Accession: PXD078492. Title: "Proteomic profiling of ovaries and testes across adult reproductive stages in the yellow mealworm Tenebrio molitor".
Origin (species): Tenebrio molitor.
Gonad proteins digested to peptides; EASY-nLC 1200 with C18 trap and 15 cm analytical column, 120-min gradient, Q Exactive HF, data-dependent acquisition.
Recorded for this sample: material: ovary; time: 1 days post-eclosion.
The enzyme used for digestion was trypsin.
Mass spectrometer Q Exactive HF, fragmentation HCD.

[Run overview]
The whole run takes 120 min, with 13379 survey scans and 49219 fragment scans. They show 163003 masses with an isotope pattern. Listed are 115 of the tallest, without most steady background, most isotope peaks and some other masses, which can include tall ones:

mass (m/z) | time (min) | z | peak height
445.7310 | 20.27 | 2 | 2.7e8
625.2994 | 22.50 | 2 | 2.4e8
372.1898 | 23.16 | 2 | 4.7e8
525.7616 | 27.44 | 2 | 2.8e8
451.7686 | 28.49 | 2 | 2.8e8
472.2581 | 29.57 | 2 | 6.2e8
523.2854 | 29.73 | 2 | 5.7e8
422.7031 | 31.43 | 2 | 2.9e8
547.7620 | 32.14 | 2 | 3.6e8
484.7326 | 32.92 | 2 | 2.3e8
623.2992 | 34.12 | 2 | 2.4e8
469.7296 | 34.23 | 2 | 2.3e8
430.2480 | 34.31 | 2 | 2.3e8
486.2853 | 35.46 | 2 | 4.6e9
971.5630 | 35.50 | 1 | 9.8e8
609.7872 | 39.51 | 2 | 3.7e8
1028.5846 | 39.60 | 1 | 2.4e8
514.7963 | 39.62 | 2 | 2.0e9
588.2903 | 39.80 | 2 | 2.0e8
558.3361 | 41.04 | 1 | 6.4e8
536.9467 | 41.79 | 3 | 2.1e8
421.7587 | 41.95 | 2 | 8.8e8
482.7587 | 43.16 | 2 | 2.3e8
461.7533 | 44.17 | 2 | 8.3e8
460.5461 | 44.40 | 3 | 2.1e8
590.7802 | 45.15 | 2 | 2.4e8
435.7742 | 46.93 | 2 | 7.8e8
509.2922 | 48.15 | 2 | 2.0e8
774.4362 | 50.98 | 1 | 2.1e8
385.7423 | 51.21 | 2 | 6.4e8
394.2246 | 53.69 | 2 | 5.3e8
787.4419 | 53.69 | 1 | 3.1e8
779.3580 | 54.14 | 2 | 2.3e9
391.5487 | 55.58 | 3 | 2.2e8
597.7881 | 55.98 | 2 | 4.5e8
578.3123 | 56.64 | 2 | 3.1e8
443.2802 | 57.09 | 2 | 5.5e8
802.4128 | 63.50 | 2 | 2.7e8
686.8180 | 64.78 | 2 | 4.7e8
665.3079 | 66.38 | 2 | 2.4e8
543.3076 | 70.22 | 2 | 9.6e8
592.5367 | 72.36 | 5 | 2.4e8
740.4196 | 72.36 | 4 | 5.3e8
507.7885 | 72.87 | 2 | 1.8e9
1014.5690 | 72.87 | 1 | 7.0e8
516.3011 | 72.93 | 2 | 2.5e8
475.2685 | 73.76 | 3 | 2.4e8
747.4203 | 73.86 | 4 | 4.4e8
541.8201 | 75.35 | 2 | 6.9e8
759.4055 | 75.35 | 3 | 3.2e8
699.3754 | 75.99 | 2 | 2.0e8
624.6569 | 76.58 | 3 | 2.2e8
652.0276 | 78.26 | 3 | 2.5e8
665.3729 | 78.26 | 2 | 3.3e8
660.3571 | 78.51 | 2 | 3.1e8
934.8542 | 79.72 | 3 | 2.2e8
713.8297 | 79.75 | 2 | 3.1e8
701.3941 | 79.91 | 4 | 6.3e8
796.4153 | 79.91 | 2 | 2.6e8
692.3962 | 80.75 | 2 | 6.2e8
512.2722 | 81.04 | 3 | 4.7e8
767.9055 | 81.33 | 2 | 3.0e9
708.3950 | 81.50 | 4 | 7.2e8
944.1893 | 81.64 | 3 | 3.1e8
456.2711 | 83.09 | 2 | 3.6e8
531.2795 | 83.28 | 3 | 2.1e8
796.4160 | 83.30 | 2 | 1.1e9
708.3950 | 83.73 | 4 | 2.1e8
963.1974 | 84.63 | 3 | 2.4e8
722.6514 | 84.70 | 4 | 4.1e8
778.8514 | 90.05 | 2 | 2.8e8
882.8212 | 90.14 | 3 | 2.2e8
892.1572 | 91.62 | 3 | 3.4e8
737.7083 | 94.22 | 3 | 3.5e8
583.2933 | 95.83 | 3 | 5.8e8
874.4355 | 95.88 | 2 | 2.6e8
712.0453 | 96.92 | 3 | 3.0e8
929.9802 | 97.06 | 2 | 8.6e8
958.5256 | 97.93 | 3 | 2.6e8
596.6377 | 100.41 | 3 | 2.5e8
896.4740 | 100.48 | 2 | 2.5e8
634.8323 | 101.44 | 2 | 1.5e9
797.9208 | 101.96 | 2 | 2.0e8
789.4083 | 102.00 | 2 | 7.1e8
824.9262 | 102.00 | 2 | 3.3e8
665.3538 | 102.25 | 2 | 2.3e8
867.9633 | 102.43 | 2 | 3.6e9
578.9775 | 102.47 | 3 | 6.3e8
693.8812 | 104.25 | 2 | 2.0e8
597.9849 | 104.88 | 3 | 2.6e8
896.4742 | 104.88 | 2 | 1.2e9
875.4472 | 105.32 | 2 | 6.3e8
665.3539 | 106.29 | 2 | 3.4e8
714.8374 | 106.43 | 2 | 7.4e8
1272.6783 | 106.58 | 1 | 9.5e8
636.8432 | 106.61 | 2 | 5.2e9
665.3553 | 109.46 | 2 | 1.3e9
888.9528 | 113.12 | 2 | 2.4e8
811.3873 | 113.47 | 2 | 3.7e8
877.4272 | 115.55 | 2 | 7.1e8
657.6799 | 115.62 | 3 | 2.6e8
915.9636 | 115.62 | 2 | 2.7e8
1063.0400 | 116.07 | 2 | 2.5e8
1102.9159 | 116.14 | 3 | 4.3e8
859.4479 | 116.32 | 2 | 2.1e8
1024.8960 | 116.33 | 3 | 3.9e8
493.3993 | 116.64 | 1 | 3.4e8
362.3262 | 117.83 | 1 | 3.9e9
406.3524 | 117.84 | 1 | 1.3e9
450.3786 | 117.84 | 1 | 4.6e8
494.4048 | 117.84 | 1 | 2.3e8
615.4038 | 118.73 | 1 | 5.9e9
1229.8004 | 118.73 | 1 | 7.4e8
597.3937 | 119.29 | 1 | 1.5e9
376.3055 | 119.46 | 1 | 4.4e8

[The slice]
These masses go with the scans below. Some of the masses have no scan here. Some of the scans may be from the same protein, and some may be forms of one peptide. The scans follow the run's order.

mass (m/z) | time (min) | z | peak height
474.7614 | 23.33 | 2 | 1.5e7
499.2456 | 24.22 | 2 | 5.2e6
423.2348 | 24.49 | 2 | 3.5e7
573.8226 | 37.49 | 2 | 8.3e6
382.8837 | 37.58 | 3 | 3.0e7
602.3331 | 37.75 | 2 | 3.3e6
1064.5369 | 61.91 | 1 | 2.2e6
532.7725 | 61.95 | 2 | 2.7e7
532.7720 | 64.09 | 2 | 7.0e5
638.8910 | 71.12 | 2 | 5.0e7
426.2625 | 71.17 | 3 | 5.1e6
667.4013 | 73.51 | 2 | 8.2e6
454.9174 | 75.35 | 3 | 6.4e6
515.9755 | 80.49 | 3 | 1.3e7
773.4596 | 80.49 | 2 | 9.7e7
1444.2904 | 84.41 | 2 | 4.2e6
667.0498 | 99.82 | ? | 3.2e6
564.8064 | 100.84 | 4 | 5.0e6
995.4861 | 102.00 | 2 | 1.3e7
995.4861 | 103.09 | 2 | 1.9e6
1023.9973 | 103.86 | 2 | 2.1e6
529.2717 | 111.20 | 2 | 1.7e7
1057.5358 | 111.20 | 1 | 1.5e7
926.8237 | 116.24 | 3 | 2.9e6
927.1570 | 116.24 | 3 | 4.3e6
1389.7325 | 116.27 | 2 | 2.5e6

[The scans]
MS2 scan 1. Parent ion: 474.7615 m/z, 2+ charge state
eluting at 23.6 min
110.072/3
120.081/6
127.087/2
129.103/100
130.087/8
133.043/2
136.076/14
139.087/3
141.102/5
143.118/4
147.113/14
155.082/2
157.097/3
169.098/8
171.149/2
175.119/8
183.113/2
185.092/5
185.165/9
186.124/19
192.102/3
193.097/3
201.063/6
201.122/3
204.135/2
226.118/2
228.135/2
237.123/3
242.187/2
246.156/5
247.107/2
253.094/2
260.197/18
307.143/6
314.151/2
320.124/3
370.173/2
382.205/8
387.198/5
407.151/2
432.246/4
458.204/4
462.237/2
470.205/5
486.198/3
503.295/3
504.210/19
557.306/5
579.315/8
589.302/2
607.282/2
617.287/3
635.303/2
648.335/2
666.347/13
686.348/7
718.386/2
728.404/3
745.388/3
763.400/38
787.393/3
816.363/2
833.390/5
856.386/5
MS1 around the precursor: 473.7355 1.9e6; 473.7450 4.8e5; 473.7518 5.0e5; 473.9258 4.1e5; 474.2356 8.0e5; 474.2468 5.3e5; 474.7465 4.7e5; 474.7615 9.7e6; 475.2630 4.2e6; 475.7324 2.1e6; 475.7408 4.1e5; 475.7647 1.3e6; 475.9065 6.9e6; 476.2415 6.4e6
Peak identities:
147.113  y1 +K
260.197  y2 +L
432.246  y4 +GD
579.315  y5 +F
666.347  y6 +S
763.400  y7 +P
382.205  y7(2+)
186.124  b2 +GK
129.103  y1-H2O
130.087  y1-NH3
242.187  y2-H2O
648.335  y6-H2O
745.388  y7-H2O
169.098  b2-NH3
320.124  internal-FGD
504.210  internal-PSFGD
120.081  Imm-F
Best match: GKPSFGDLK, probability 0.99
From: SUN domain-containing protein (GEV33_013238, A0A8J6H8V3)

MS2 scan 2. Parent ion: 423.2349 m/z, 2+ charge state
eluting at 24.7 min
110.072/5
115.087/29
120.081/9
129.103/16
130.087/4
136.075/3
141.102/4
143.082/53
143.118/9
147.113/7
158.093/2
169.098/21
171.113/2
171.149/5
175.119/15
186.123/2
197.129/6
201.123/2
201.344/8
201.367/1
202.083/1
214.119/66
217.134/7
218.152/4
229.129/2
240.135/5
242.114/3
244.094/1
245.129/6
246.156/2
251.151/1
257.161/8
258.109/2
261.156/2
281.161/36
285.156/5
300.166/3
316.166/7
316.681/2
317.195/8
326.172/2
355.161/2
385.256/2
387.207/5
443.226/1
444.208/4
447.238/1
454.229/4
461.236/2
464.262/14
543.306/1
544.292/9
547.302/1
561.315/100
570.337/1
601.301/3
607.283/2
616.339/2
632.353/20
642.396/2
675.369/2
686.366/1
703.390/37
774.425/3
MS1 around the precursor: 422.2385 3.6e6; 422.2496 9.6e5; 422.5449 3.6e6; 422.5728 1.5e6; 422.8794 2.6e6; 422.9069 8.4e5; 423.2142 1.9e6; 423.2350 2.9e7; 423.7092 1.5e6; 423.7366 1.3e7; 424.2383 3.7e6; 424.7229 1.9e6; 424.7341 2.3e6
Peak identities:
175.119  y1 +R
246.156  y2 +A
317.195  y3 +A
464.262  y4 +F
561.315  y5 +P
281.161  y5(2+)
632.353  y6 +A
316.681  y6(2+)
703.390  y7 +A
774.425  y8 +A
143.082  b2 +AA
214.119  b3 +A
285.156  b4 +A
158.093  y1-NH3
229.129  y2-NH3
300.166  y3-NH3
447.238  y4-NH3
544.292  y5-NH3
686.366  y7-NH3
115.087  a2
186.123  a3
257.161  a4
141.102  internal-AP-CO
169.098  internal-AP
217.134  internal-PF-CO
240.135  internal-AAP
245.129  internal-PF
316.166  internal-APF
120.081  Imm-F
Best match: AAAAPFAAR, probability 0.99
From: Uncharacterized protein (GEV33_006682, A0A8J6HK45)

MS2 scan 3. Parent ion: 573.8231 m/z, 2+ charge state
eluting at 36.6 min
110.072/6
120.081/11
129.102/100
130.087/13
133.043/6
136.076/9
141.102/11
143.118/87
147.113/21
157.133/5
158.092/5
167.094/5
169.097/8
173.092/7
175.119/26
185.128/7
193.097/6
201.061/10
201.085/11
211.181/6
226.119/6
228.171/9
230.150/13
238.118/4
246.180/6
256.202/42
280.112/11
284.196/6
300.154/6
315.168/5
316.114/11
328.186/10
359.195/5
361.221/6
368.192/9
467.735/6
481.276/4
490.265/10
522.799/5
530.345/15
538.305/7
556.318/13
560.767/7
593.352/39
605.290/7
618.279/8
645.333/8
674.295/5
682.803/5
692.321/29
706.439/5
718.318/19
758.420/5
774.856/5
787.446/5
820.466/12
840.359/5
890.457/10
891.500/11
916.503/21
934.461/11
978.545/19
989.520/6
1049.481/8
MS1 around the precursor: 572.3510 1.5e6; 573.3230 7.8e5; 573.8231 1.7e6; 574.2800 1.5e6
Peak identities:
175.119  y1 +R
593.352  y5
706.439  y6 +L
820.466  y7 +N
891.500  y8 +A
978.545  y9 +S
538.305  y10(2+) +P
169.097  b2 +AP
158.092  y1-NH3
238.118  b3-H2O
141.102  a2
110.072  Imm-H
Best match: APSANLPHALR, probability 0.99
From: SUN domain-containing protein (GEV33_013238, A0A8J6H8V3)

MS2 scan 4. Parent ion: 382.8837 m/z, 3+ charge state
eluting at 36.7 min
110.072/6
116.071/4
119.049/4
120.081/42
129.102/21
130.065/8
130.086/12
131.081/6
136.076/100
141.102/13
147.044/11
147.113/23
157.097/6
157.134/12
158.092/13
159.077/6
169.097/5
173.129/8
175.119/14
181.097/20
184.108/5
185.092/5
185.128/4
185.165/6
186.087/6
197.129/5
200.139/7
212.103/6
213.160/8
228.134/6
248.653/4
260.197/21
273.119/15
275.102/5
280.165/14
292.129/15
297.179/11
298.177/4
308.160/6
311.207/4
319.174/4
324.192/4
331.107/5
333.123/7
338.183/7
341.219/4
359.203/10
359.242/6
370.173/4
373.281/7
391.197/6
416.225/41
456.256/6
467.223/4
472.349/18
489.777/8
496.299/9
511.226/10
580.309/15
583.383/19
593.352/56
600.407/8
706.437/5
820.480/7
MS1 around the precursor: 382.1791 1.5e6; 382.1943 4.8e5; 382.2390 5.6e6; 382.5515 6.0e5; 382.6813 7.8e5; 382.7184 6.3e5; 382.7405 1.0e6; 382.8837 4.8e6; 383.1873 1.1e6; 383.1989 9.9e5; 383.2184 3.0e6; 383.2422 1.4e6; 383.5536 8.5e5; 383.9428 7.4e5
Same neutral mass as scan 3, in a different charge state and at about the same time. Shared peaks include that scan's b2, y1, y5, y6 and y7.
Peak identities:
175.119  y1 +R
359.242  y3 +AL
496.299  y4 +H
248.653  y4(2+)
593.352  y5 +P
297.179  y5(2+)
706.437  y6 +L
820.480  y7 +N
489.777  y9(2+) +SA
359.203  y10(3+) +P
169.097  b2 +AP
158.092  y1-NH3
141.102  a2
228.134  a3
273.119  internal-SAN
370.173  internal-PSAN
580.309  internal-PSANLP
110.072  Imm-H
Best match: APSANLPHALR, probability 0.99
From: SUN domain-containing protein (GEV33_013238, A0A8J6H8V3)

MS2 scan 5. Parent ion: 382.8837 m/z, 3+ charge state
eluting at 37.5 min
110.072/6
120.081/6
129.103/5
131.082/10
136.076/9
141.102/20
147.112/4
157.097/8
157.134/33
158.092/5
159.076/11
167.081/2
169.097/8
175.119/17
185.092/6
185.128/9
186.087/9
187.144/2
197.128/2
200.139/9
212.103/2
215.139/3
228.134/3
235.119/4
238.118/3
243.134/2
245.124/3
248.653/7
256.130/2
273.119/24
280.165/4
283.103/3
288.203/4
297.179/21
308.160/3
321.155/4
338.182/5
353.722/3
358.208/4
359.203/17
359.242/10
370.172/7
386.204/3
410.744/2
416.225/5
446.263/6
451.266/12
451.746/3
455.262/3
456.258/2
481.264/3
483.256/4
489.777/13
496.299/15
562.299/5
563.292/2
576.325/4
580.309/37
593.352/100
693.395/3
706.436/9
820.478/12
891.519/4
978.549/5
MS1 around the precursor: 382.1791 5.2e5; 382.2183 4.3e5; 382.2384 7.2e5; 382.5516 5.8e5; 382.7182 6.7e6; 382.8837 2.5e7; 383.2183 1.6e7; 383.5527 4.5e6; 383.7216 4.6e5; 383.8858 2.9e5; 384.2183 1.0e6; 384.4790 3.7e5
Same precursor as scan 4. The peaks in common include scan 4's y4, y4(2+), y5, y5(2+), y6, y7, y9(2+) and y10(3+).
Peak identities:
175.119  y1 +R
288.203  y2 +L
359.242  y3 +A
496.299  y4 +H
248.653  y4(2+)
593.352  y5 +P
297.179  y5(2+)
706.436  y6 +L
353.722  y6(2+)
820.478  y7 +N
410.744  y7(2+)
891.519  y8 +A
446.263  y8(2+)
978.549  y9 +S
489.777  y9(2+)
359.203  y10(3+) +P
169.097  b2 +AP
256.130  b3 +S
158.092  y1-NH3
576.325  y5-NH3
481.264  y9-NH3(2+)
238.118  b3-H2O
141.102  a2
228.134  a3
131.082  internal-SA-CO
157.097  internal-PS-CO
157.134  internal-AL-CO
159.076  internal-SA
167.081  internal-PS-H2O
185.092  internal-PS
185.128  internal-AL
186.087  internal-AN
235.119  internal-PH
273.119  internal-SAN
370.172  internal-PSAN
386.204  internal-SANL
483.256  internal-PSANL
580.309  internal-PSANLP
110.072  Imm-H
Best match: APSANLPHALR, probability 0.99
From: SUN domain-containing protein (GEV33_013238, A0A8J6H8V3)

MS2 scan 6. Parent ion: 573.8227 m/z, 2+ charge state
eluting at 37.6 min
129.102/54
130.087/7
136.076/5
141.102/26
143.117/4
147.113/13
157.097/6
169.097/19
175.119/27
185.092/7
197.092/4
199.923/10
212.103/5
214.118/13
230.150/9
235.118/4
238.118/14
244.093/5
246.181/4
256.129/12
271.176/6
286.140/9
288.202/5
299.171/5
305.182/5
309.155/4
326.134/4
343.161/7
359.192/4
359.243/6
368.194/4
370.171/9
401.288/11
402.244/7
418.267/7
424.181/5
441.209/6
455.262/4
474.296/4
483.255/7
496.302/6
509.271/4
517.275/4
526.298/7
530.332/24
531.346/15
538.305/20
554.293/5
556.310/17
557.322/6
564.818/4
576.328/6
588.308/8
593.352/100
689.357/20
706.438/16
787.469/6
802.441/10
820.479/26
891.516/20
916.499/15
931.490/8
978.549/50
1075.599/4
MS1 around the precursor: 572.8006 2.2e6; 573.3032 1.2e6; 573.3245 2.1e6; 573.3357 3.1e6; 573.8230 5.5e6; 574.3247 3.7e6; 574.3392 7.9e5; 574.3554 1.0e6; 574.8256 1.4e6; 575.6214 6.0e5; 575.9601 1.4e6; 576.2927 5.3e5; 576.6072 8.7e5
Same precursor as scan 3. Recurring here: that scan's b2, y1, y5, y6, y7, y8, y9 and y10(2+).
Peak identities:
175.119  y1 +R
288.202  y2 +L
359.243  y3 +A
496.302  y4 +H
593.352  y5 +P
706.438  y6 +L
820.479  y7 +N
891.516  y8 +A
978.549  y9 +S
1075.599  y10 +P
538.305  y10(2+)
169.097  b2 +AP
256.129  b3 +S
441.209  b5 +AN
554.293  b6 +L
271.176  y2-NH3
576.328  y5-NH3
238.118  b3-H2O
309.155  b4-H2O
424.181  b5-NH3
141.102  a2
526.298  a6
564.818  p-H2O(2+)
157.097  internal-PS-CO
185.092  internal-PS
235.118  internal-PH
299.171  internal-ANL
370.171  internal-PSAN
483.255  internal-PSANL
Best match: APSANLPHALR, probability 0.99
From: SUN domain-containing protein (GEV33_013238, A0A8J6H8V3)

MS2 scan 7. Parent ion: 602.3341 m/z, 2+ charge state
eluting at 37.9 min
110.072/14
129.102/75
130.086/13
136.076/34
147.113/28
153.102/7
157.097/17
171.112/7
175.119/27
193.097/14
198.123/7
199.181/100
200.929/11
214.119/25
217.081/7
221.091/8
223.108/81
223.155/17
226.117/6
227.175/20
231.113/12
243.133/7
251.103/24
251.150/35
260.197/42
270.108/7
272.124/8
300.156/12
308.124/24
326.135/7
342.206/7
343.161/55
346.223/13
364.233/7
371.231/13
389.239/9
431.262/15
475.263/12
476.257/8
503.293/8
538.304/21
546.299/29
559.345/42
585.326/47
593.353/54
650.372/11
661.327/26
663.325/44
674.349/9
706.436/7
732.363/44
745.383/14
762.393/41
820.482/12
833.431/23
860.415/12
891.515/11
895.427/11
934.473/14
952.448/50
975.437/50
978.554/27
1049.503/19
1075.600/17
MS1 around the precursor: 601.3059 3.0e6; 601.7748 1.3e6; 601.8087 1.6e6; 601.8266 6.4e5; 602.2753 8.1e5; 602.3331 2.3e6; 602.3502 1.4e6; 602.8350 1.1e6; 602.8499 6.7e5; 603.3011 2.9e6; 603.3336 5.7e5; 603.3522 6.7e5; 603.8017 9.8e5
Peak identities:
175.119  y1 +R
593.353  y5
706.436  y6 +L
820.482  y7 +N
891.515  y8 +A
978.554  y9 +S
1075.600  y10 +P
538.304  y10(2+)
226.117  b2 +[Carbamidomethyl]-AP
198.123  a2
110.072  Imm-H
Best match: [Carbamidomethyl]-APSANLPHALR, probability 0.30
From: SUN domain-containing protein (GEV33_013238, A0A8J6H8V3), if the peptide is right

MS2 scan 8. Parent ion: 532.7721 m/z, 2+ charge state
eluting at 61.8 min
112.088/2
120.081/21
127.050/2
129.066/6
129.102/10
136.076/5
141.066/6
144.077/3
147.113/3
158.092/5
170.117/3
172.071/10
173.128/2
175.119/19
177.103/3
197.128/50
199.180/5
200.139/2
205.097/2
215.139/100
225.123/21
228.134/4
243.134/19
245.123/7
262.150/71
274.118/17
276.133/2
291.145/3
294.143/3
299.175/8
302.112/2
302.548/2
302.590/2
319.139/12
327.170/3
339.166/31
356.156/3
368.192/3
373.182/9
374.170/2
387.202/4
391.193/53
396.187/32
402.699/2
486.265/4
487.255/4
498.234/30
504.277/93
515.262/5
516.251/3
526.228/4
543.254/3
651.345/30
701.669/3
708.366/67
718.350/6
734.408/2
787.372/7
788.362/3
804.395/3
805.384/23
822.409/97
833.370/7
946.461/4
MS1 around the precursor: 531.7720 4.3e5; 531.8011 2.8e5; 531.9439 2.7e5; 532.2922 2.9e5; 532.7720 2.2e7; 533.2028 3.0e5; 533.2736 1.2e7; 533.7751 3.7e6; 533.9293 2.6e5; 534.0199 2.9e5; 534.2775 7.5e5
Peak identities:
175.119  y1 +R
262.150  y2 +S
391.193  y3 +E
504.277  y4 +L
651.345  y5 +F
708.366  y6 +G
822.409  y7 +N
243.134  b2 +EL
158.092  y1-NH3
245.123  y2-NH3
373.182  y3-H2O
374.170  y3-NH3
486.265  y4-H2O
487.255  y4-NH3
804.395  y7-H2O
805.384  y7-NH3
402.699  y7-H2O(2+)
225.123  b2-H2O
339.166  b3-H2O
396.187  b4-H2O
543.254  b5-H2O
215.139  a2
144.077  internal-NG-CO
172.071  internal-NG
177.103  internal-GF-CO
200.139  internal-LN-CO
205.097  internal-GF
228.134  internal-LN
319.139  internal-NGF
112.088  Imm-R-NH3
120.081  Imm-F
Best match: ELNGFLESR, probability 0.99
From: SUN domain-containing protein (GEV33_013238, A0A8J6H8V3)

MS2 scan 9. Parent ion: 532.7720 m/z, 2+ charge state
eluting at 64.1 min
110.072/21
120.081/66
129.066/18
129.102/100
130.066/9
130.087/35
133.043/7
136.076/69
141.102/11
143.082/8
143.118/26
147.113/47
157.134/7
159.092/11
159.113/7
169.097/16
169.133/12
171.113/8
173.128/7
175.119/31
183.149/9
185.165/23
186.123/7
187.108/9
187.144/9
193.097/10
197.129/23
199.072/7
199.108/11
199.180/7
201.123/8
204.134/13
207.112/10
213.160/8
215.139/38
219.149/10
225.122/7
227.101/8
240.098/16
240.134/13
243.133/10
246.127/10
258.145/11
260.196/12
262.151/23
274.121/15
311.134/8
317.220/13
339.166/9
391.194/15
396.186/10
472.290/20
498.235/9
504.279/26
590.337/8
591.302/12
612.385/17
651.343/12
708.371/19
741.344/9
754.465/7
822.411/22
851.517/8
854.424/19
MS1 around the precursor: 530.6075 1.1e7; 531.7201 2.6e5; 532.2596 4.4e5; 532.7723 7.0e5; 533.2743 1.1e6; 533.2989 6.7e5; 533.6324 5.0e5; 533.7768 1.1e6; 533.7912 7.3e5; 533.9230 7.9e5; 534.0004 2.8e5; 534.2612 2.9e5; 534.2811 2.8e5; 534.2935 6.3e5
Same precursor as scan 8, but 2 min later. The peaks in common include that scan's b2, y1, y2, y3, y4, y5, y6 and y7.
Peak identities:
175.119  y1 +R
262.151  y2 +S
391.194  y3 +E
504.279  y4 +L
651.343  y5 +F
708.371  y6 +G
822.411  y7 +N
243.133  b2 +EL
225.122  b2-H2O
339.166  b3-H2O
396.186  b4-H2O
215.139  a2
120.081  Imm-F
Best match: ELNGFLESR, probability 0.99
From: SUN domain-containing protein (GEV33_013238, A0A8J6H8V3)

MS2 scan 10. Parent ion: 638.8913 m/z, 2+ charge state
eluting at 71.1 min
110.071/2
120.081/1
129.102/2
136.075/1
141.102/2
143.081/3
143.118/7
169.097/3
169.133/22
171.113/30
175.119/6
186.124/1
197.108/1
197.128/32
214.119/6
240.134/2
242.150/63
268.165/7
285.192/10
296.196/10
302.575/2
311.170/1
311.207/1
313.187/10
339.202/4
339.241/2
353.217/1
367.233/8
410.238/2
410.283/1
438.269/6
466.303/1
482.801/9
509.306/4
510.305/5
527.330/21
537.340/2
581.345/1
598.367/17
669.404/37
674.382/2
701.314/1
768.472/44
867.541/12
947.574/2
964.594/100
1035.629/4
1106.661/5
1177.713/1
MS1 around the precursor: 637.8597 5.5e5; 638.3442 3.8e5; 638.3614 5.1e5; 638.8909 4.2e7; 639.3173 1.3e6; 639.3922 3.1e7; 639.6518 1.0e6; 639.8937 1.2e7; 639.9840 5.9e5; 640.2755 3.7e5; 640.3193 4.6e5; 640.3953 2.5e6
Peak identities:
175.119  y1 +R
527.330  y5
598.367  y6 +A
669.404  y7 +A
768.472  y8 +V
867.541  y9 +V
964.594  y10 +P
482.801  y10(2+)
1035.629  y11 +A
1106.661  y12 +A
1177.713  y13 +A
171.113  b2 +VA
242.150  b3 +A
313.187  b4 +A
410.238  b5 +P
509.306  b6 +V
510.305  y5-NH3
581.345  y6-NH3
947.574  y10-NH3
143.118  a2
285.192  a4
141.102  internal-AP-CO
143.081  internal-AA
169.097  internal-AP
169.133  internal-PV-CO
197.128  internal-PV
214.119  internal-AAA
240.134  internal-AAP
268.165  internal-APV
296.196  internal-PVV
311.170  internal-AAAP
339.202  internal-AAPV
353.217  internal-APAL
367.233  internal-APVV
438.269  internal-PVVAA
Best match: VAAAPVVAAPALAR, probability 0.99
From: Uncharacterized protein (GEV33_006682, A0A8J6HK45)

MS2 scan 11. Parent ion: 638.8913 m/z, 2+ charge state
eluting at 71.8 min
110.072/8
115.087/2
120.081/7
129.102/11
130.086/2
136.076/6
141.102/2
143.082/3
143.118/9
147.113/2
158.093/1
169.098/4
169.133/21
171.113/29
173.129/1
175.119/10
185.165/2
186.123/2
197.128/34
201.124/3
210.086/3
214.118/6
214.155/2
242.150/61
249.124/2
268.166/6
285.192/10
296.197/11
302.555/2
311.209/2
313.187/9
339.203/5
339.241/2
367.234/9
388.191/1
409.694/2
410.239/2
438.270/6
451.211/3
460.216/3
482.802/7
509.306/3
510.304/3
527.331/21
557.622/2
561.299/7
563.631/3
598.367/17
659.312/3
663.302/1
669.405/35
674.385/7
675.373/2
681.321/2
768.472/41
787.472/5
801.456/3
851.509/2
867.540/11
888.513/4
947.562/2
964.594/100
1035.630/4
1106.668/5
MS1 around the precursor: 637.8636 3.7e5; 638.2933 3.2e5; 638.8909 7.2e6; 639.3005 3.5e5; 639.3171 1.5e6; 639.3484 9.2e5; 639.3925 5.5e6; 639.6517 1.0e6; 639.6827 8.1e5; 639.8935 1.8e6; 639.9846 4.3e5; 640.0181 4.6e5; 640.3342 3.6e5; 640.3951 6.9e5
The same precursor as scan 10. Recurring here: that scan's y6, y7, y8, y9, y10, y10(2+), y11 and y12.
Peak identities:
175.119  y1 +R
527.331  y5
598.367  y6 +A
669.405  y7 +A
768.472  y8 +V
867.540  y9 +V
964.594  y10 +P
482.802  y10(2+)
1035.630  y11 +A
1106.668  y12 +A
171.113  b2 +VA
242.150  b3 +A
313.187  b4 +A
410.239  b5 +P
509.306  b6 +V
158.093  y1-NH3
510.304  y5-NH3
947.562  y10-NH3
143.118  a2
214.155  a3
285.192  a4
115.087  internal-AA-CO
141.102  internal-AP-CO
143.082  internal-AA
169.098  internal-AP
169.133  internal-PV-CO
197.128  internal-PV
214.118  internal-AAA
268.166  internal-APV
296.197  internal-PVV
339.203  internal-AAPV
367.234  internal-APVV
438.270  internal-PVVAA
Best match: VAAAPVVAAPALAR, probability 0.98
From: Uncharacterized protein (GEV33_006682, A0A8J6HK45)

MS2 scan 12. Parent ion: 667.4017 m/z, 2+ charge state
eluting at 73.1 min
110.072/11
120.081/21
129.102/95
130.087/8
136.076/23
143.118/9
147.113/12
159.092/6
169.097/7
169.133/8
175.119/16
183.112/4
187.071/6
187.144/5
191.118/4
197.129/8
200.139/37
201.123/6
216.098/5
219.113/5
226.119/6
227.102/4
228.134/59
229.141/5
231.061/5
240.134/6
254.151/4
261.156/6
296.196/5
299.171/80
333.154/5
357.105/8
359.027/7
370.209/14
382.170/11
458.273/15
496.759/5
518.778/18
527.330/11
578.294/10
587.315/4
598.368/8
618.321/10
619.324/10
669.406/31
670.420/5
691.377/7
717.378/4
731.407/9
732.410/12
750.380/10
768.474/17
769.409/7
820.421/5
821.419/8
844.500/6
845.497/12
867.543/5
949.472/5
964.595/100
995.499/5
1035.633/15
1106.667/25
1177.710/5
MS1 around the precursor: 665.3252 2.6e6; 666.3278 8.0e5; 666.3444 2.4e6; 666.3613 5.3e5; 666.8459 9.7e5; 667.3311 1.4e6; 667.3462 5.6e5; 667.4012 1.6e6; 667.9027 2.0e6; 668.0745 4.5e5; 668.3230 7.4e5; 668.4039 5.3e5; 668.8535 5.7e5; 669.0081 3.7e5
Relative to scan 10, the neutral mass is about 57.02 Da heavier. Shared peaks include that scan's y6, y7, y8, y9, y10, y11, y12 and y13. Shifted by that mass: that scan's b2 to 228.134, b3 to 299.171, b4 to 370.209.
Peak identities:
175.119  y1 +R
527.330  y5
598.368  y6 +A
669.406  y7 +A
768.474  y8 +V
867.543  y9 +V
964.595  y10 +P
1035.633  y11 +A
1106.667  y12 +A
1177.710  y13 +A
228.134  b2 +[Carbamidomethyl]-VA
299.171  b3 +A
370.209  b4 +A
129.102  a1
200.139  a2
169.097  internal-AP
169.133  internal-PV-CO
197.129  internal-PV
240.134  internal-AAP
296.196  internal-PVV
Best match: [Carbamidomethyl]-VAAAPVVAAPALAR, probability 0.85
From: Uncharacterized protein (GEV33_006682, A0A8J6HK45)

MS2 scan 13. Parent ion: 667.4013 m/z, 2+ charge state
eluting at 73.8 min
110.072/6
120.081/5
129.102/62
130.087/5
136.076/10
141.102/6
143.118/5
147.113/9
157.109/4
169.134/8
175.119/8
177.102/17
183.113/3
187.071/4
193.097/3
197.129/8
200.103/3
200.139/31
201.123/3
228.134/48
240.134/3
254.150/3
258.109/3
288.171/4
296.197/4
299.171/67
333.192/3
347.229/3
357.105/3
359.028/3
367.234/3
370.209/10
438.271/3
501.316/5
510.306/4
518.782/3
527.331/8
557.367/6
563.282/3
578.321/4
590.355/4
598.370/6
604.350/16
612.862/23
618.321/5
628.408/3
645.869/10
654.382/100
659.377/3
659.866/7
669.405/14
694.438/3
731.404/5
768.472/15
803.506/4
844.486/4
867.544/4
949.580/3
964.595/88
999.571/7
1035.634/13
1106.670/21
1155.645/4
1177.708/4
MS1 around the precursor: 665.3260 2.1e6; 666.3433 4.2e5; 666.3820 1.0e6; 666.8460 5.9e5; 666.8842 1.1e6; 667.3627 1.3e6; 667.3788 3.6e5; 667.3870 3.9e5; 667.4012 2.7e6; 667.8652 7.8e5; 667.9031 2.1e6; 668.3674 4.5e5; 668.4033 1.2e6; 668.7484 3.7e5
The same precursor as scan 12. The peaks in common include scan 12's y6, y7, y8, y9, y10, y11, y12 and y13.
Peak identities:
175.119  y1 +R
527.331  y5
598.370  y6 +A
669.405  y7 +A
768.472  y8 +V
867.544  y9 +V
964.595  y10 +P
1035.634  y11 +A
1106.670  y12 +A
1177.708  y13 +A
228.134  b2 +[Carbamidomethyl]-VA
299.171  b3 +A
370.209  b4 +A
157.109  y1-H2O
510.306  y5-NH3
129.102  a1
200.139  a2
169.134  internal-PV-CO
197.129  internal-PV
240.134  internal-AAP
296.197  internal-PVV
367.234  internal-APVV
438.271  internal-PVVAA
Best match: [Carbamidomethyl]-VAAAPVVAAPALAR, probability 0.85
From: Uncharacterized protein (GEV33_006682, A0A8J6HK45)

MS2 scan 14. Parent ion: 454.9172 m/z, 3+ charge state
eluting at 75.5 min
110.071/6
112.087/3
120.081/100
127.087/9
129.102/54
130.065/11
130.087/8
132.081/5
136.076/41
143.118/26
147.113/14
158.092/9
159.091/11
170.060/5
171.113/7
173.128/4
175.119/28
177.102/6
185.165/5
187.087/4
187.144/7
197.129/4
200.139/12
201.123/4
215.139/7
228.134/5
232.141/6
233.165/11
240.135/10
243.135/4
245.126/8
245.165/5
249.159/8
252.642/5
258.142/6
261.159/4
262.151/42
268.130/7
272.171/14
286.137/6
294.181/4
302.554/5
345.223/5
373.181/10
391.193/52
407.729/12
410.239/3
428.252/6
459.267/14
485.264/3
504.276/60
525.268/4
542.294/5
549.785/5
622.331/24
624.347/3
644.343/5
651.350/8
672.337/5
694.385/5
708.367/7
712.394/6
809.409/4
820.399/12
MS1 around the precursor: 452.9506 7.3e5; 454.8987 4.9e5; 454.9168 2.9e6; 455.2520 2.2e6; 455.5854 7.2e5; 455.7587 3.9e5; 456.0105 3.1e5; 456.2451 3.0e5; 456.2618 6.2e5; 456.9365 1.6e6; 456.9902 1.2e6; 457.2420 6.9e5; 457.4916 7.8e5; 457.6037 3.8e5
Relative to scan 8, this peptide measures about 298.20 Da heavier. Recurring here: scan 8's y1, y2, y3, y4, y5 and y6.
Peak identities:
175.119  y1 +R
262.151  y2 +S
391.193  y3 +E
504.276  y4 +L
252.642  y4(2+)
651.350  y5 +F
708.367  y6 +G
171.113  b2 +GL
428.252  b4 +KE
712.394  b7 +LNG
158.092  y1-NH3
245.126  y2-NH3
373.181  y3-H2O
410.239  b4-H2O
694.385  b7-H2O
542.294  b10-H2O(2+)
143.118  a2
200.139  internal-LN-CO
215.139  internal-EL-CO
228.134  internal-LN
233.165  internal-FL-CO
243.135  internal-EL
261.159  internal-FL
112.087  Imm-R-NH3
120.081  Imm-F
Best match: GLKELNGFLESR, probability 0.98
From: SUN domain-containing protein (GEV33_013238, A0A8J6H8V3)

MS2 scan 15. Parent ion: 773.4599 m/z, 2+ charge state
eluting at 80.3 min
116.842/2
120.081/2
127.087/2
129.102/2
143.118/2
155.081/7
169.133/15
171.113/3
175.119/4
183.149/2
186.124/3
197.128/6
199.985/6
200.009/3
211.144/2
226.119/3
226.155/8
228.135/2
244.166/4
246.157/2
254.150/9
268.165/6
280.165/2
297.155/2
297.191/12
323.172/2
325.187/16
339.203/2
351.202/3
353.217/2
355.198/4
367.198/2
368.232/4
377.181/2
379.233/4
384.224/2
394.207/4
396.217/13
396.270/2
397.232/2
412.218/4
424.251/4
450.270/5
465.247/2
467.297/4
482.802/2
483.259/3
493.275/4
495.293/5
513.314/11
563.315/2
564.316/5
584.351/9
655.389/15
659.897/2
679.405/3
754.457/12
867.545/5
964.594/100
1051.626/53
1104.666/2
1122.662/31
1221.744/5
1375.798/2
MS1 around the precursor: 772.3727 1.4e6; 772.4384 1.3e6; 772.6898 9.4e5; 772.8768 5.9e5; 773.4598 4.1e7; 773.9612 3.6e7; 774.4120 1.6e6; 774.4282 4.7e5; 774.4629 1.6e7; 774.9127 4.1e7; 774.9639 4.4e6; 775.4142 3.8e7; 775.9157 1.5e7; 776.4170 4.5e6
Peak identities:
175.119  y1 +R
246.157  y2 +A
513.314  y5 +PAV
584.351  y6 +A
655.389  y7 +A
754.457  y8 +V
867.545  y9 +I
964.594  y10 +P
482.802  y10(2+)
1051.626  y11 +S
1122.662  y12 +A
659.897  y14(2+) +PV
1375.798  y15 +G
171.113  b2 +VA
228.135  b3 +G
325.187  b4 +P
424.251  b5 +V
495.293  b6 +A
679.405  y15-H2O(2+)
564.316  b7-H2O
143.118  a2
297.191  a4
467.297  a6
127.087  internal-GP-CO
155.081  internal-GP
169.133  internal-PV-CO
183.149  internal-PI-CO
197.128  internal-PV
211.144  internal-PI
226.119  internal-AGP
254.150  internal-GPV
268.165  internal-PVA
339.203  internal-VAAP
355.198  internal-PVAS
Best match: VAGPVASPIVAAPAVAR, probability 0.99
From: Uncharacterized protein (GEV33_006682, A0A8J6HK45)

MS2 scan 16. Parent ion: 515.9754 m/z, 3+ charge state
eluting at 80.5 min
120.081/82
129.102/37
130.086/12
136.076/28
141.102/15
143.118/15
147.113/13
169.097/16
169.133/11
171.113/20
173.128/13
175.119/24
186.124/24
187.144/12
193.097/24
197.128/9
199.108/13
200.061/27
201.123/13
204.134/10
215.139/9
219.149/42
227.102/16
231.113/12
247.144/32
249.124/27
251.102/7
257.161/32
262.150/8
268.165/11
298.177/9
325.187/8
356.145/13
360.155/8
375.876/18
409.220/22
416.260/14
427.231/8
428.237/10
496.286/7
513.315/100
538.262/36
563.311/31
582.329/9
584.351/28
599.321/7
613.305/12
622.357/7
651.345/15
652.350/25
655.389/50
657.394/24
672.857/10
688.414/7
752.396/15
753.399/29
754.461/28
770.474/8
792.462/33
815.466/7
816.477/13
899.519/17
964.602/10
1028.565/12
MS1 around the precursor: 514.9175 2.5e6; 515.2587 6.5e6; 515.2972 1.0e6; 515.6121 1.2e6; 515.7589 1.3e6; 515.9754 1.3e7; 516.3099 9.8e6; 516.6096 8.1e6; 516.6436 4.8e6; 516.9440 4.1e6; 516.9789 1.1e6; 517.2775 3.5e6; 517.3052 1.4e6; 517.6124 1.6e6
The same neutral mass as scan 15, in a different charge state and at about the same time. The peaks in common include scan 15's b2, b4, y1, y5, y6, y7, y8 and y10.
Peak identities:
175.119  y1 +R
416.260  y4 +AVA
513.315  y5 +P
257.161  y5(2+)
584.351  y6 +A
655.389  y7 +A
754.461  y8 +V
964.602  y10 +PI
688.414  y15(2+)
171.113  b2 +VA
325.187  b4 +GP
582.329  b7 +VAS
792.462  b9 +PI
496.286  y5-NH3
143.118  a2
268.165  internal-PVA
298.177  internal-SPI
Best match: VAGPVASPIVAAPAVAR, probability 0.99
From: Uncharacterized protein (GEV33_006682, A0A8J6HK45)

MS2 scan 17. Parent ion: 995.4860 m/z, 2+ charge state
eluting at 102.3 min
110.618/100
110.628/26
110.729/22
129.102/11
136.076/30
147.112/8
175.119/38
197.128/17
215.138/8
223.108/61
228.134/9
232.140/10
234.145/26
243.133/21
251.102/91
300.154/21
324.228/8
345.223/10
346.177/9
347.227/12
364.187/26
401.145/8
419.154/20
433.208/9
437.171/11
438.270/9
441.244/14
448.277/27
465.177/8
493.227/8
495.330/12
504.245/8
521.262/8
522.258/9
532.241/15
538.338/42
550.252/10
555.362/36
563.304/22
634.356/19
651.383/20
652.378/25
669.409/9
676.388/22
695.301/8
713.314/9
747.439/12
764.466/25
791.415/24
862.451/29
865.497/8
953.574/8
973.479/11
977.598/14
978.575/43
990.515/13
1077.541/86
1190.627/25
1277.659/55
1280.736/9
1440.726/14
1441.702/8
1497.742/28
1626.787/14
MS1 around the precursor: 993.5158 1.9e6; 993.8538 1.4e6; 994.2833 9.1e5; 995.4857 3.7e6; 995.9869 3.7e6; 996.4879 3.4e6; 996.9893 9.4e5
Peak identities:
147.112  y1 +K
234.145  y2 +S
347.227  y3 +L
448.277  y4 +T
563.304  y5 +D
676.388  y6 +L
791.415  y7 +D
862.451  y8 +A
990.515  y9 +Q
1077.541  y10 +S
1190.627  y11 +I
1277.659  y12 +S
1440.726  y13 +Y
1497.742  y14 +G
1626.787  y15 +E
251.102  b2 +SY
364.187  b3 +I
493.227  b4 +E
550.252  b5 +G
713.314  b6 +Y
129.102  y1-H2O
973.479  y9-NH3
346.177  b3-H2O
532.241  b5-H2O
695.301  b6-H2O
223.108  a2
522.258  a5
197.128  internal-TL-H2O
215.138  internal-TL
243.133  internal-IE
300.154  internal-IEG
136.076  Imm-Y
Best match: SYIEGYSISQADLDTLSK, probability 0.99
From: SUN domain-containing protein (GEV33_013238, A0A8J6H8V3)

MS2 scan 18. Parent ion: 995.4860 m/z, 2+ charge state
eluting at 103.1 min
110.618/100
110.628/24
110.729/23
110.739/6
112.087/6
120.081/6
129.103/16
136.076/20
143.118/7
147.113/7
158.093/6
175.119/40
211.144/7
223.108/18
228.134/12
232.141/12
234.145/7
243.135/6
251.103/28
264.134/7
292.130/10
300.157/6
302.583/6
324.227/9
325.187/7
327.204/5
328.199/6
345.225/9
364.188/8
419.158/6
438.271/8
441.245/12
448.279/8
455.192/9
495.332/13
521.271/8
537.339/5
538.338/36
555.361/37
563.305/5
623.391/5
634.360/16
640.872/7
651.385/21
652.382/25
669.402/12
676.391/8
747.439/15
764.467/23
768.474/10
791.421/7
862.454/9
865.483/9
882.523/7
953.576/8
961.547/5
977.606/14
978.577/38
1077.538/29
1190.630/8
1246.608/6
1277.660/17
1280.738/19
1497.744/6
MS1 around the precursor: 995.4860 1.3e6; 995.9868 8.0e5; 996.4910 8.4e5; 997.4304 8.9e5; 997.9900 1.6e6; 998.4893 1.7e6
Same precursor as scan 17. The peaks in common include that scan's y5, y6, y7, y8, y10, y11, y12 and y14.
Peak identities:
147.113  y1 +K
234.145  y2 +S
448.279  y4 +TL
563.305  y5 +D
676.391  y6 +L
791.421  y7 +D
862.454  y8 +A
1077.538  y10 +SQ
1190.630  y11 +I
1277.660  y12 +S
1497.744  y14 +GY
251.103  b2 +SY
364.188  b3 +I
129.103  y1-H2O
223.108  a2
300.157  internal-IEG
136.076  Imm-Y
Best match: SYIEGYSISQADLDTLSK, probability 0.99
From: SUN domain-containing protein (GEV33_013238, A0A8J6H8V3)

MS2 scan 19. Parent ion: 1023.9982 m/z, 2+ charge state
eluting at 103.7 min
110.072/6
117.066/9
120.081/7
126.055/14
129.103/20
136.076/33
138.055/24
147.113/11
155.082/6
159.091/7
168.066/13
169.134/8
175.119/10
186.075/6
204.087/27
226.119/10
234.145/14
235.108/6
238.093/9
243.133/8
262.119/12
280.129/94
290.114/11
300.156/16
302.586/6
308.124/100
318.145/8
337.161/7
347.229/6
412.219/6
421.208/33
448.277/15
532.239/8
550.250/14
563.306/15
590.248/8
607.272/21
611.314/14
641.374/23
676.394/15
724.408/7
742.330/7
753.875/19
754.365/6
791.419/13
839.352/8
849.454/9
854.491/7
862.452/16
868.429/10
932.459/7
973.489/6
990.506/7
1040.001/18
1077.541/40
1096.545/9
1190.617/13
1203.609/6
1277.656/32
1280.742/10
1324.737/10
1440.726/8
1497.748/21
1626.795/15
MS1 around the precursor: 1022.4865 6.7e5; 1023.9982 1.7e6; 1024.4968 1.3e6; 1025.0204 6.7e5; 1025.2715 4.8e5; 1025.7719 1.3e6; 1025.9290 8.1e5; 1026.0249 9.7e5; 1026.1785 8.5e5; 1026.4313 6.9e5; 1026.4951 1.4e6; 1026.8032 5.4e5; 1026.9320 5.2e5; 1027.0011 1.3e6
Compared with scan 17, this peptide measures about 57.02 Da heavier. Recurring here: scan 17's y8, y9, y10, y11, y12, y13, y14 and y15. Moved by the same mass: scan 17's b2 to 308.124, b3 to 421.208, b4 to 550.250, b5 to 607.272.
Peak identities:
147.113  y1 +K
234.145  y2 +S
347.229  y3 +L
448.277  y4 +T
563.306  y5 +D
676.394  y6 +L
791.419  y7 +D
862.452  y8 +A
990.506  y9 +Q
1077.541  y10 +S
1190.617  y11 +I
1277.656  y12 +S
1440.726  y13 +Y
1497.748  y14 +G
1626.795  y15 +E
308.124  b2 +[Carbamidomethyl]-SY
421.208  b3 +I
550.250  b4 +E
607.272  b5 +G
129.103  y1-H2O
973.489  y9-NH3
290.114  b2-H2O
532.239  b4-H2O
839.352  b7-H2O
117.066  a1
280.129  a2
243.133  internal-IE
300.156  internal-IEG
136.076  Imm-Y
Best match: [Carbamidomethyl]-SYIEGYSISQADLDTLSK, probability 0.65
From: SUN domain-containing protein (GEV33_013238, A0A8J6H8V3), if the peptide is right

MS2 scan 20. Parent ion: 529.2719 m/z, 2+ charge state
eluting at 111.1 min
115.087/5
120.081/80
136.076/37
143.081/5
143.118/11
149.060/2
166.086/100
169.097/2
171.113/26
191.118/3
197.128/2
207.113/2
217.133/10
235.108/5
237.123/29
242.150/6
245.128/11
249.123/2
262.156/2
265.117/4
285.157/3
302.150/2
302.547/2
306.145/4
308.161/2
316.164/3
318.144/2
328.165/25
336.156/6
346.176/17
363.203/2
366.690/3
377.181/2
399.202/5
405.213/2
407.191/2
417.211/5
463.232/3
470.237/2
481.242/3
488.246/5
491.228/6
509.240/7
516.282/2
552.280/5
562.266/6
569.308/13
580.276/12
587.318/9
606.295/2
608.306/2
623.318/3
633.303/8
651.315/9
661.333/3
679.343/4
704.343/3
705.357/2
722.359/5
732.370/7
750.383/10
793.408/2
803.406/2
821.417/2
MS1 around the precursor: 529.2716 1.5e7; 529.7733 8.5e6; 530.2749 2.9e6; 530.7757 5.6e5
Peak identities:
166.086  y1 +F
237.123  y2 +A
308.161  y3 +A
171.113  b2 +VA
242.150  b3 +A
587.318  b6 +PFT
750.383  b7 +Y
821.417  b8 +A
569.308  b6-H2O
732.370  b7-H2O
803.406  b8-H2O
143.118  a2
115.087  internal-AA-CO
143.081  internal-AA
169.097  internal-AP
207.113  internal-YA-CO
217.133  internal-PF-CO
235.108  internal-YA
245.128  internal-PF
249.123  internal-FT
265.117  internal-TY
306.145  internal-YAA
316.164  internal-APF
318.144  internal-TYA-H2O
328.165  internal-PFT-H2O
336.156  internal-TYA
346.176  internal-PFT
407.191  internal-TYAA
417.211  internal-APFT
509.240  internal-PFTY
580.276  internal-PFTYA
651.315  internal-PFTYAA
120.081  Imm-F
136.076  Imm-Y
Best match: VAAPFTYAAF, probability 0.99
From: Uncharacterized protein (GEV33_006682, A0A8J6HK45)

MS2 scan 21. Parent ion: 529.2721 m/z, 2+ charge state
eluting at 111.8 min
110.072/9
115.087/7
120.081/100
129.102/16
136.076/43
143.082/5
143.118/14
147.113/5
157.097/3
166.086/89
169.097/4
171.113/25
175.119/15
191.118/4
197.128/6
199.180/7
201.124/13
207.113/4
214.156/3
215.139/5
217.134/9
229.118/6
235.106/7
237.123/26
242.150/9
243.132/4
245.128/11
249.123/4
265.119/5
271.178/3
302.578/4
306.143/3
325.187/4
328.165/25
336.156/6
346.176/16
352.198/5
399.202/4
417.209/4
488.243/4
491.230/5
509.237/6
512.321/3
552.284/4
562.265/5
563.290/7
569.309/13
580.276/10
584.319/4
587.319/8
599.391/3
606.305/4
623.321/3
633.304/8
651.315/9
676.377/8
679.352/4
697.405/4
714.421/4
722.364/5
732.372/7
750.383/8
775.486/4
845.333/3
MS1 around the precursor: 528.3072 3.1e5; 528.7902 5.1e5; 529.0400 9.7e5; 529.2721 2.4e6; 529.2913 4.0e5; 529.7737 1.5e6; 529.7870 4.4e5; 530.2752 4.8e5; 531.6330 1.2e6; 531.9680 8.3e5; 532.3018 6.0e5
Same precursor as scan 20. Shared peaks include that scan's b2, b3, b6, b7, y1 and y2.
Peak identities:
166.086  y1 +F
237.123  y2 +A
171.113  b2 +VA
242.150  b3 +A
587.319  b6 +PFT
750.383  b7 +Y
569.309  b6-H2O
732.372  b7-H2O
143.118  a2
214.156  a3
115.087  internal-AA-CO
143.082  internal-AA
169.097  internal-AP
207.113  internal-YA-CO
217.134  internal-PF-CO
235.106  internal-YA
245.128  internal-PF
249.123  internal-FT
265.119  internal-TY
306.143  internal-YAA
328.165  internal-PFT-H2O
336.156  internal-TYA
346.176  internal-PFT
509.237  internal-PFTY
580.276  internal-PFTYA
651.315  internal-PFTYAA
120.081  Imm-F
136.076  Imm-Y
Best match: VAAPFTYAAF, probability 0.99
From: Uncharacterized protein (GEV33_006682, A0A8J6HK45)

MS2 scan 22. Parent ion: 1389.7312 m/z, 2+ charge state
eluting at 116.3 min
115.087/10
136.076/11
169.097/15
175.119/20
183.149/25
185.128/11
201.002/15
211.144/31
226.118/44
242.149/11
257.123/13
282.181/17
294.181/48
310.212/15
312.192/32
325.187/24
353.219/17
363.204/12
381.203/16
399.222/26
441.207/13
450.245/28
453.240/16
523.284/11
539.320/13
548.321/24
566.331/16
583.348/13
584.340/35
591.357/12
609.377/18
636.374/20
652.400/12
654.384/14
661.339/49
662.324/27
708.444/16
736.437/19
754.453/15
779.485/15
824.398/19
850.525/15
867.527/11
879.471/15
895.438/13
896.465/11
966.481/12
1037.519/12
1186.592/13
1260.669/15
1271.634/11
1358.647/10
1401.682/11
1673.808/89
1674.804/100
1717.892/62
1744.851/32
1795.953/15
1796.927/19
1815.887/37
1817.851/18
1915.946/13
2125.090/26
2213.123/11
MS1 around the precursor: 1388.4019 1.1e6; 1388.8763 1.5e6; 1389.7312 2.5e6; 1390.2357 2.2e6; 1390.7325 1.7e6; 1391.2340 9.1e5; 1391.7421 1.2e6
Peak identities:
175.119  y1 +R
450.245  y4 +GFA
661.339  y6 +PN
824.398  y7 +Y
895.438  y8 +A
966.481  y9 +A
1037.519  y10 +A
1271.634  y12 +AY
1358.647  y13 +S
1673.808  y16 +PAF
1744.851  y17 +A
1815.887  y18 +A
2125.090  y21 +PLV
185.128  b2 +LA
353.219  b4 +AP
654.384  b7 +LTS
636.374  b7-H2O
242.149  internal-VAA
282.181  internal-APL
294.181  internal-PLT-H2O
310.212  internal-PLV
312.192  internal-PLT
399.222  internal-PLTS
136.076  Imm-Y
1674.804  y16+i
Best match: LAAPLTSPLVAAPAFSAYAAAYPNGFAR, probability 0.99
From: Uncharacterized protein (GEV33_006682, A0A8J6HK45)

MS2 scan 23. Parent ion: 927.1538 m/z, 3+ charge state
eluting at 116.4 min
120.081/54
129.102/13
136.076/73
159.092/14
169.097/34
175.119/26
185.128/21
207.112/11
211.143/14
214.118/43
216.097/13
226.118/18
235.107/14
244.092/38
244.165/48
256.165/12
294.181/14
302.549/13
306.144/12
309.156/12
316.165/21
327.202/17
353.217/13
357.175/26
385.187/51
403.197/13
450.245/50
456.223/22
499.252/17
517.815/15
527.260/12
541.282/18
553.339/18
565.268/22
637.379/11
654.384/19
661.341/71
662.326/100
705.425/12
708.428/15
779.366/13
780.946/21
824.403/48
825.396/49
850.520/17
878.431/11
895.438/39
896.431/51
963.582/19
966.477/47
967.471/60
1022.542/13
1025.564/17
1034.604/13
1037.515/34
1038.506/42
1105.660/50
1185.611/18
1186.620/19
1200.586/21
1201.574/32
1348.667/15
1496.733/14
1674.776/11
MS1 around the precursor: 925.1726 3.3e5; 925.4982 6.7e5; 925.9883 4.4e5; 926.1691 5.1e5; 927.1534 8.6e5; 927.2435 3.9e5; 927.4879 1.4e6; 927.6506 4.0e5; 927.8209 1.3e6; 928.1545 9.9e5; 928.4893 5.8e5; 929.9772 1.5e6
Compared with scan 22, the neutral mass is about 0.99 Da heavier. Shared peaks include scan 22's b2, b4, b7, y1 and y4. Moved by the same mass: that scan's y6 to 662.326, y7 to 825.396, y8 to 896.431, y9 to 967.471, y10 to 1038.506.
Peak identities:
175.119  y1 +R
450.245  y4 +GFA
565.268  y5 +N[Deamidated]
662.326  y6 +P
825.396  y7 +Y
896.431  y8 +A
967.471  y9 +A
1038.506  y10 +A
1201.574  y11 +Y
1674.776  y16
185.128  b2 +LA
256.165  b3 +A
353.217  b4 +P
654.384  b7 +LTS
963.582  b10 +PLV
1034.604  b11 +A
1105.660  b12 +A
169.097  internal-AP
207.112  internal-FS-CO
211.143  internal-PL
214.118  internal-AAA
235.107  internal-FS
306.144  internal-AFS
316.165  internal-PAF
403.197  internal-PAFS
120.081  Imm-F
136.076  Imm-Y
Best match: LAAPLTSPLVAAPAFSAYAAAYPN[Deamidated]GFAR, probability 0.90
From: Uncharacterized protein (GEV33_006682, A0A8J6HK45)

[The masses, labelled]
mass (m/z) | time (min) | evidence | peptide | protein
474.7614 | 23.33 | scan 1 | GKPSFGDLK | SUN domain-containing protein (A0A8J6H8V3)
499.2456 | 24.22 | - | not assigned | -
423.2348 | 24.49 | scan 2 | AAAAPFAAR | Uncharacterized protein (A0A8J6HK45)
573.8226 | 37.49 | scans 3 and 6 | APSANLPHALR | SUN domain-containing protein (A0A8J6H8V3)
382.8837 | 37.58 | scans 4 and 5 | APSANLPHALR | SUN domain-containing protein (A0A8J6H8V3)
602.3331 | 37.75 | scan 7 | [Carbamidomethyl]-APSANLPHALR (only a guess) | SUN domain-containing protein (A0A8J6H8V3), if the peptide is right
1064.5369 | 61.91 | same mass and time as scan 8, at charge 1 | ELNGFLESR | SUN domain-containing protein (A0A8J6H8V3)
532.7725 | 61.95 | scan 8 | ELNGFLESR | SUN domain-containing protein (A0A8J6H8V3)
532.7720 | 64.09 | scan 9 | ELNGFLESR | SUN domain-containing protein (A0A8J6H8V3)
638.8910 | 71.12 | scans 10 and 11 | VAAAPVVAAPALAR | Uncharacterized protein (A0A8J6HK45)
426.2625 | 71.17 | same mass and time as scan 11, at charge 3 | VAAAPVVAAPALAR | Uncharacterized protein (A0A8J6HK45)
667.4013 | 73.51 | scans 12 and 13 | [Carbamidomethyl]-VAAAPVVAAPALAR | Uncharacterized protein (A0A8J6HK45)
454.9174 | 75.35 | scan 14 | GLKELNGFLESR | SUN domain-containing protein (A0A8J6H8V3)
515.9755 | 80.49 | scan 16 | VAGPVASPIVAAPAVAR | Uncharacterized protein (A0A8J6HK45)
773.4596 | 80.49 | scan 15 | VAGPVASPIVAAPAVAR | Uncharacterized protein (A0A8J6HK45)
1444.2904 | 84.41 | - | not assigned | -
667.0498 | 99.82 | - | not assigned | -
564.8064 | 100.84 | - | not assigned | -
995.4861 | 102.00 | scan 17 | SYIEGYSISQADLDTLSK | SUN domain-containing protein (A0A8J6H8V3)
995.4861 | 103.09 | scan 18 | SYIEGYSISQADLDTLSK | SUN domain-containing protein (A0A8J6H8V3)
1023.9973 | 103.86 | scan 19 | [Carbamidomethyl]-SYIEGYSISQADLDTLSK (uncertain) | SUN domain-containing protein (A0A8J6H8V3), if the peptide is right
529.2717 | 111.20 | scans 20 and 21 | VAAPFTYAAF | Uncharacterized protein (A0A8J6HK45)
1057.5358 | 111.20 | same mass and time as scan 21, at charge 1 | VAAPFTYAAF | Uncharacterized protein (A0A8J6HK45)
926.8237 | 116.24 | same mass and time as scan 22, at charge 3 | LAAPLTSPLVAAPAFSAYAAAYPNGFAR | Uncharacterized protein (A0A8J6HK45)
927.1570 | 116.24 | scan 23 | LAAPLTSPLVAAPAFSAYAAAYPN[Deamidated]GFAR | Uncharacterized protein (A0A8J6HK45)
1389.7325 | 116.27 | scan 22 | LAAPLTSPLVAAPAFSAYAAAYPNGFAR | Uncharacterized protein (A0A8J6HK45)

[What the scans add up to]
- Scans 1, 3, 4, 5, 6, 8, 9, 14, 17 and 18: 5 peptides of SUN domain-containing protein (GEV33_013238, A0A8J6H8V3). These scans cover residues 2-10, 14-43 and 47-57 of its 1490 residues. Scans 7 and 19 may belong here too.
- Scans 2, 10, 11, 12, 13, 15, 16, 20, 21, 22 and 23: 5 peptides of Uncharacterized protein (GEV33_006682, A0A8J6HK45). These scans cover residues 148-225 of its 225 residues.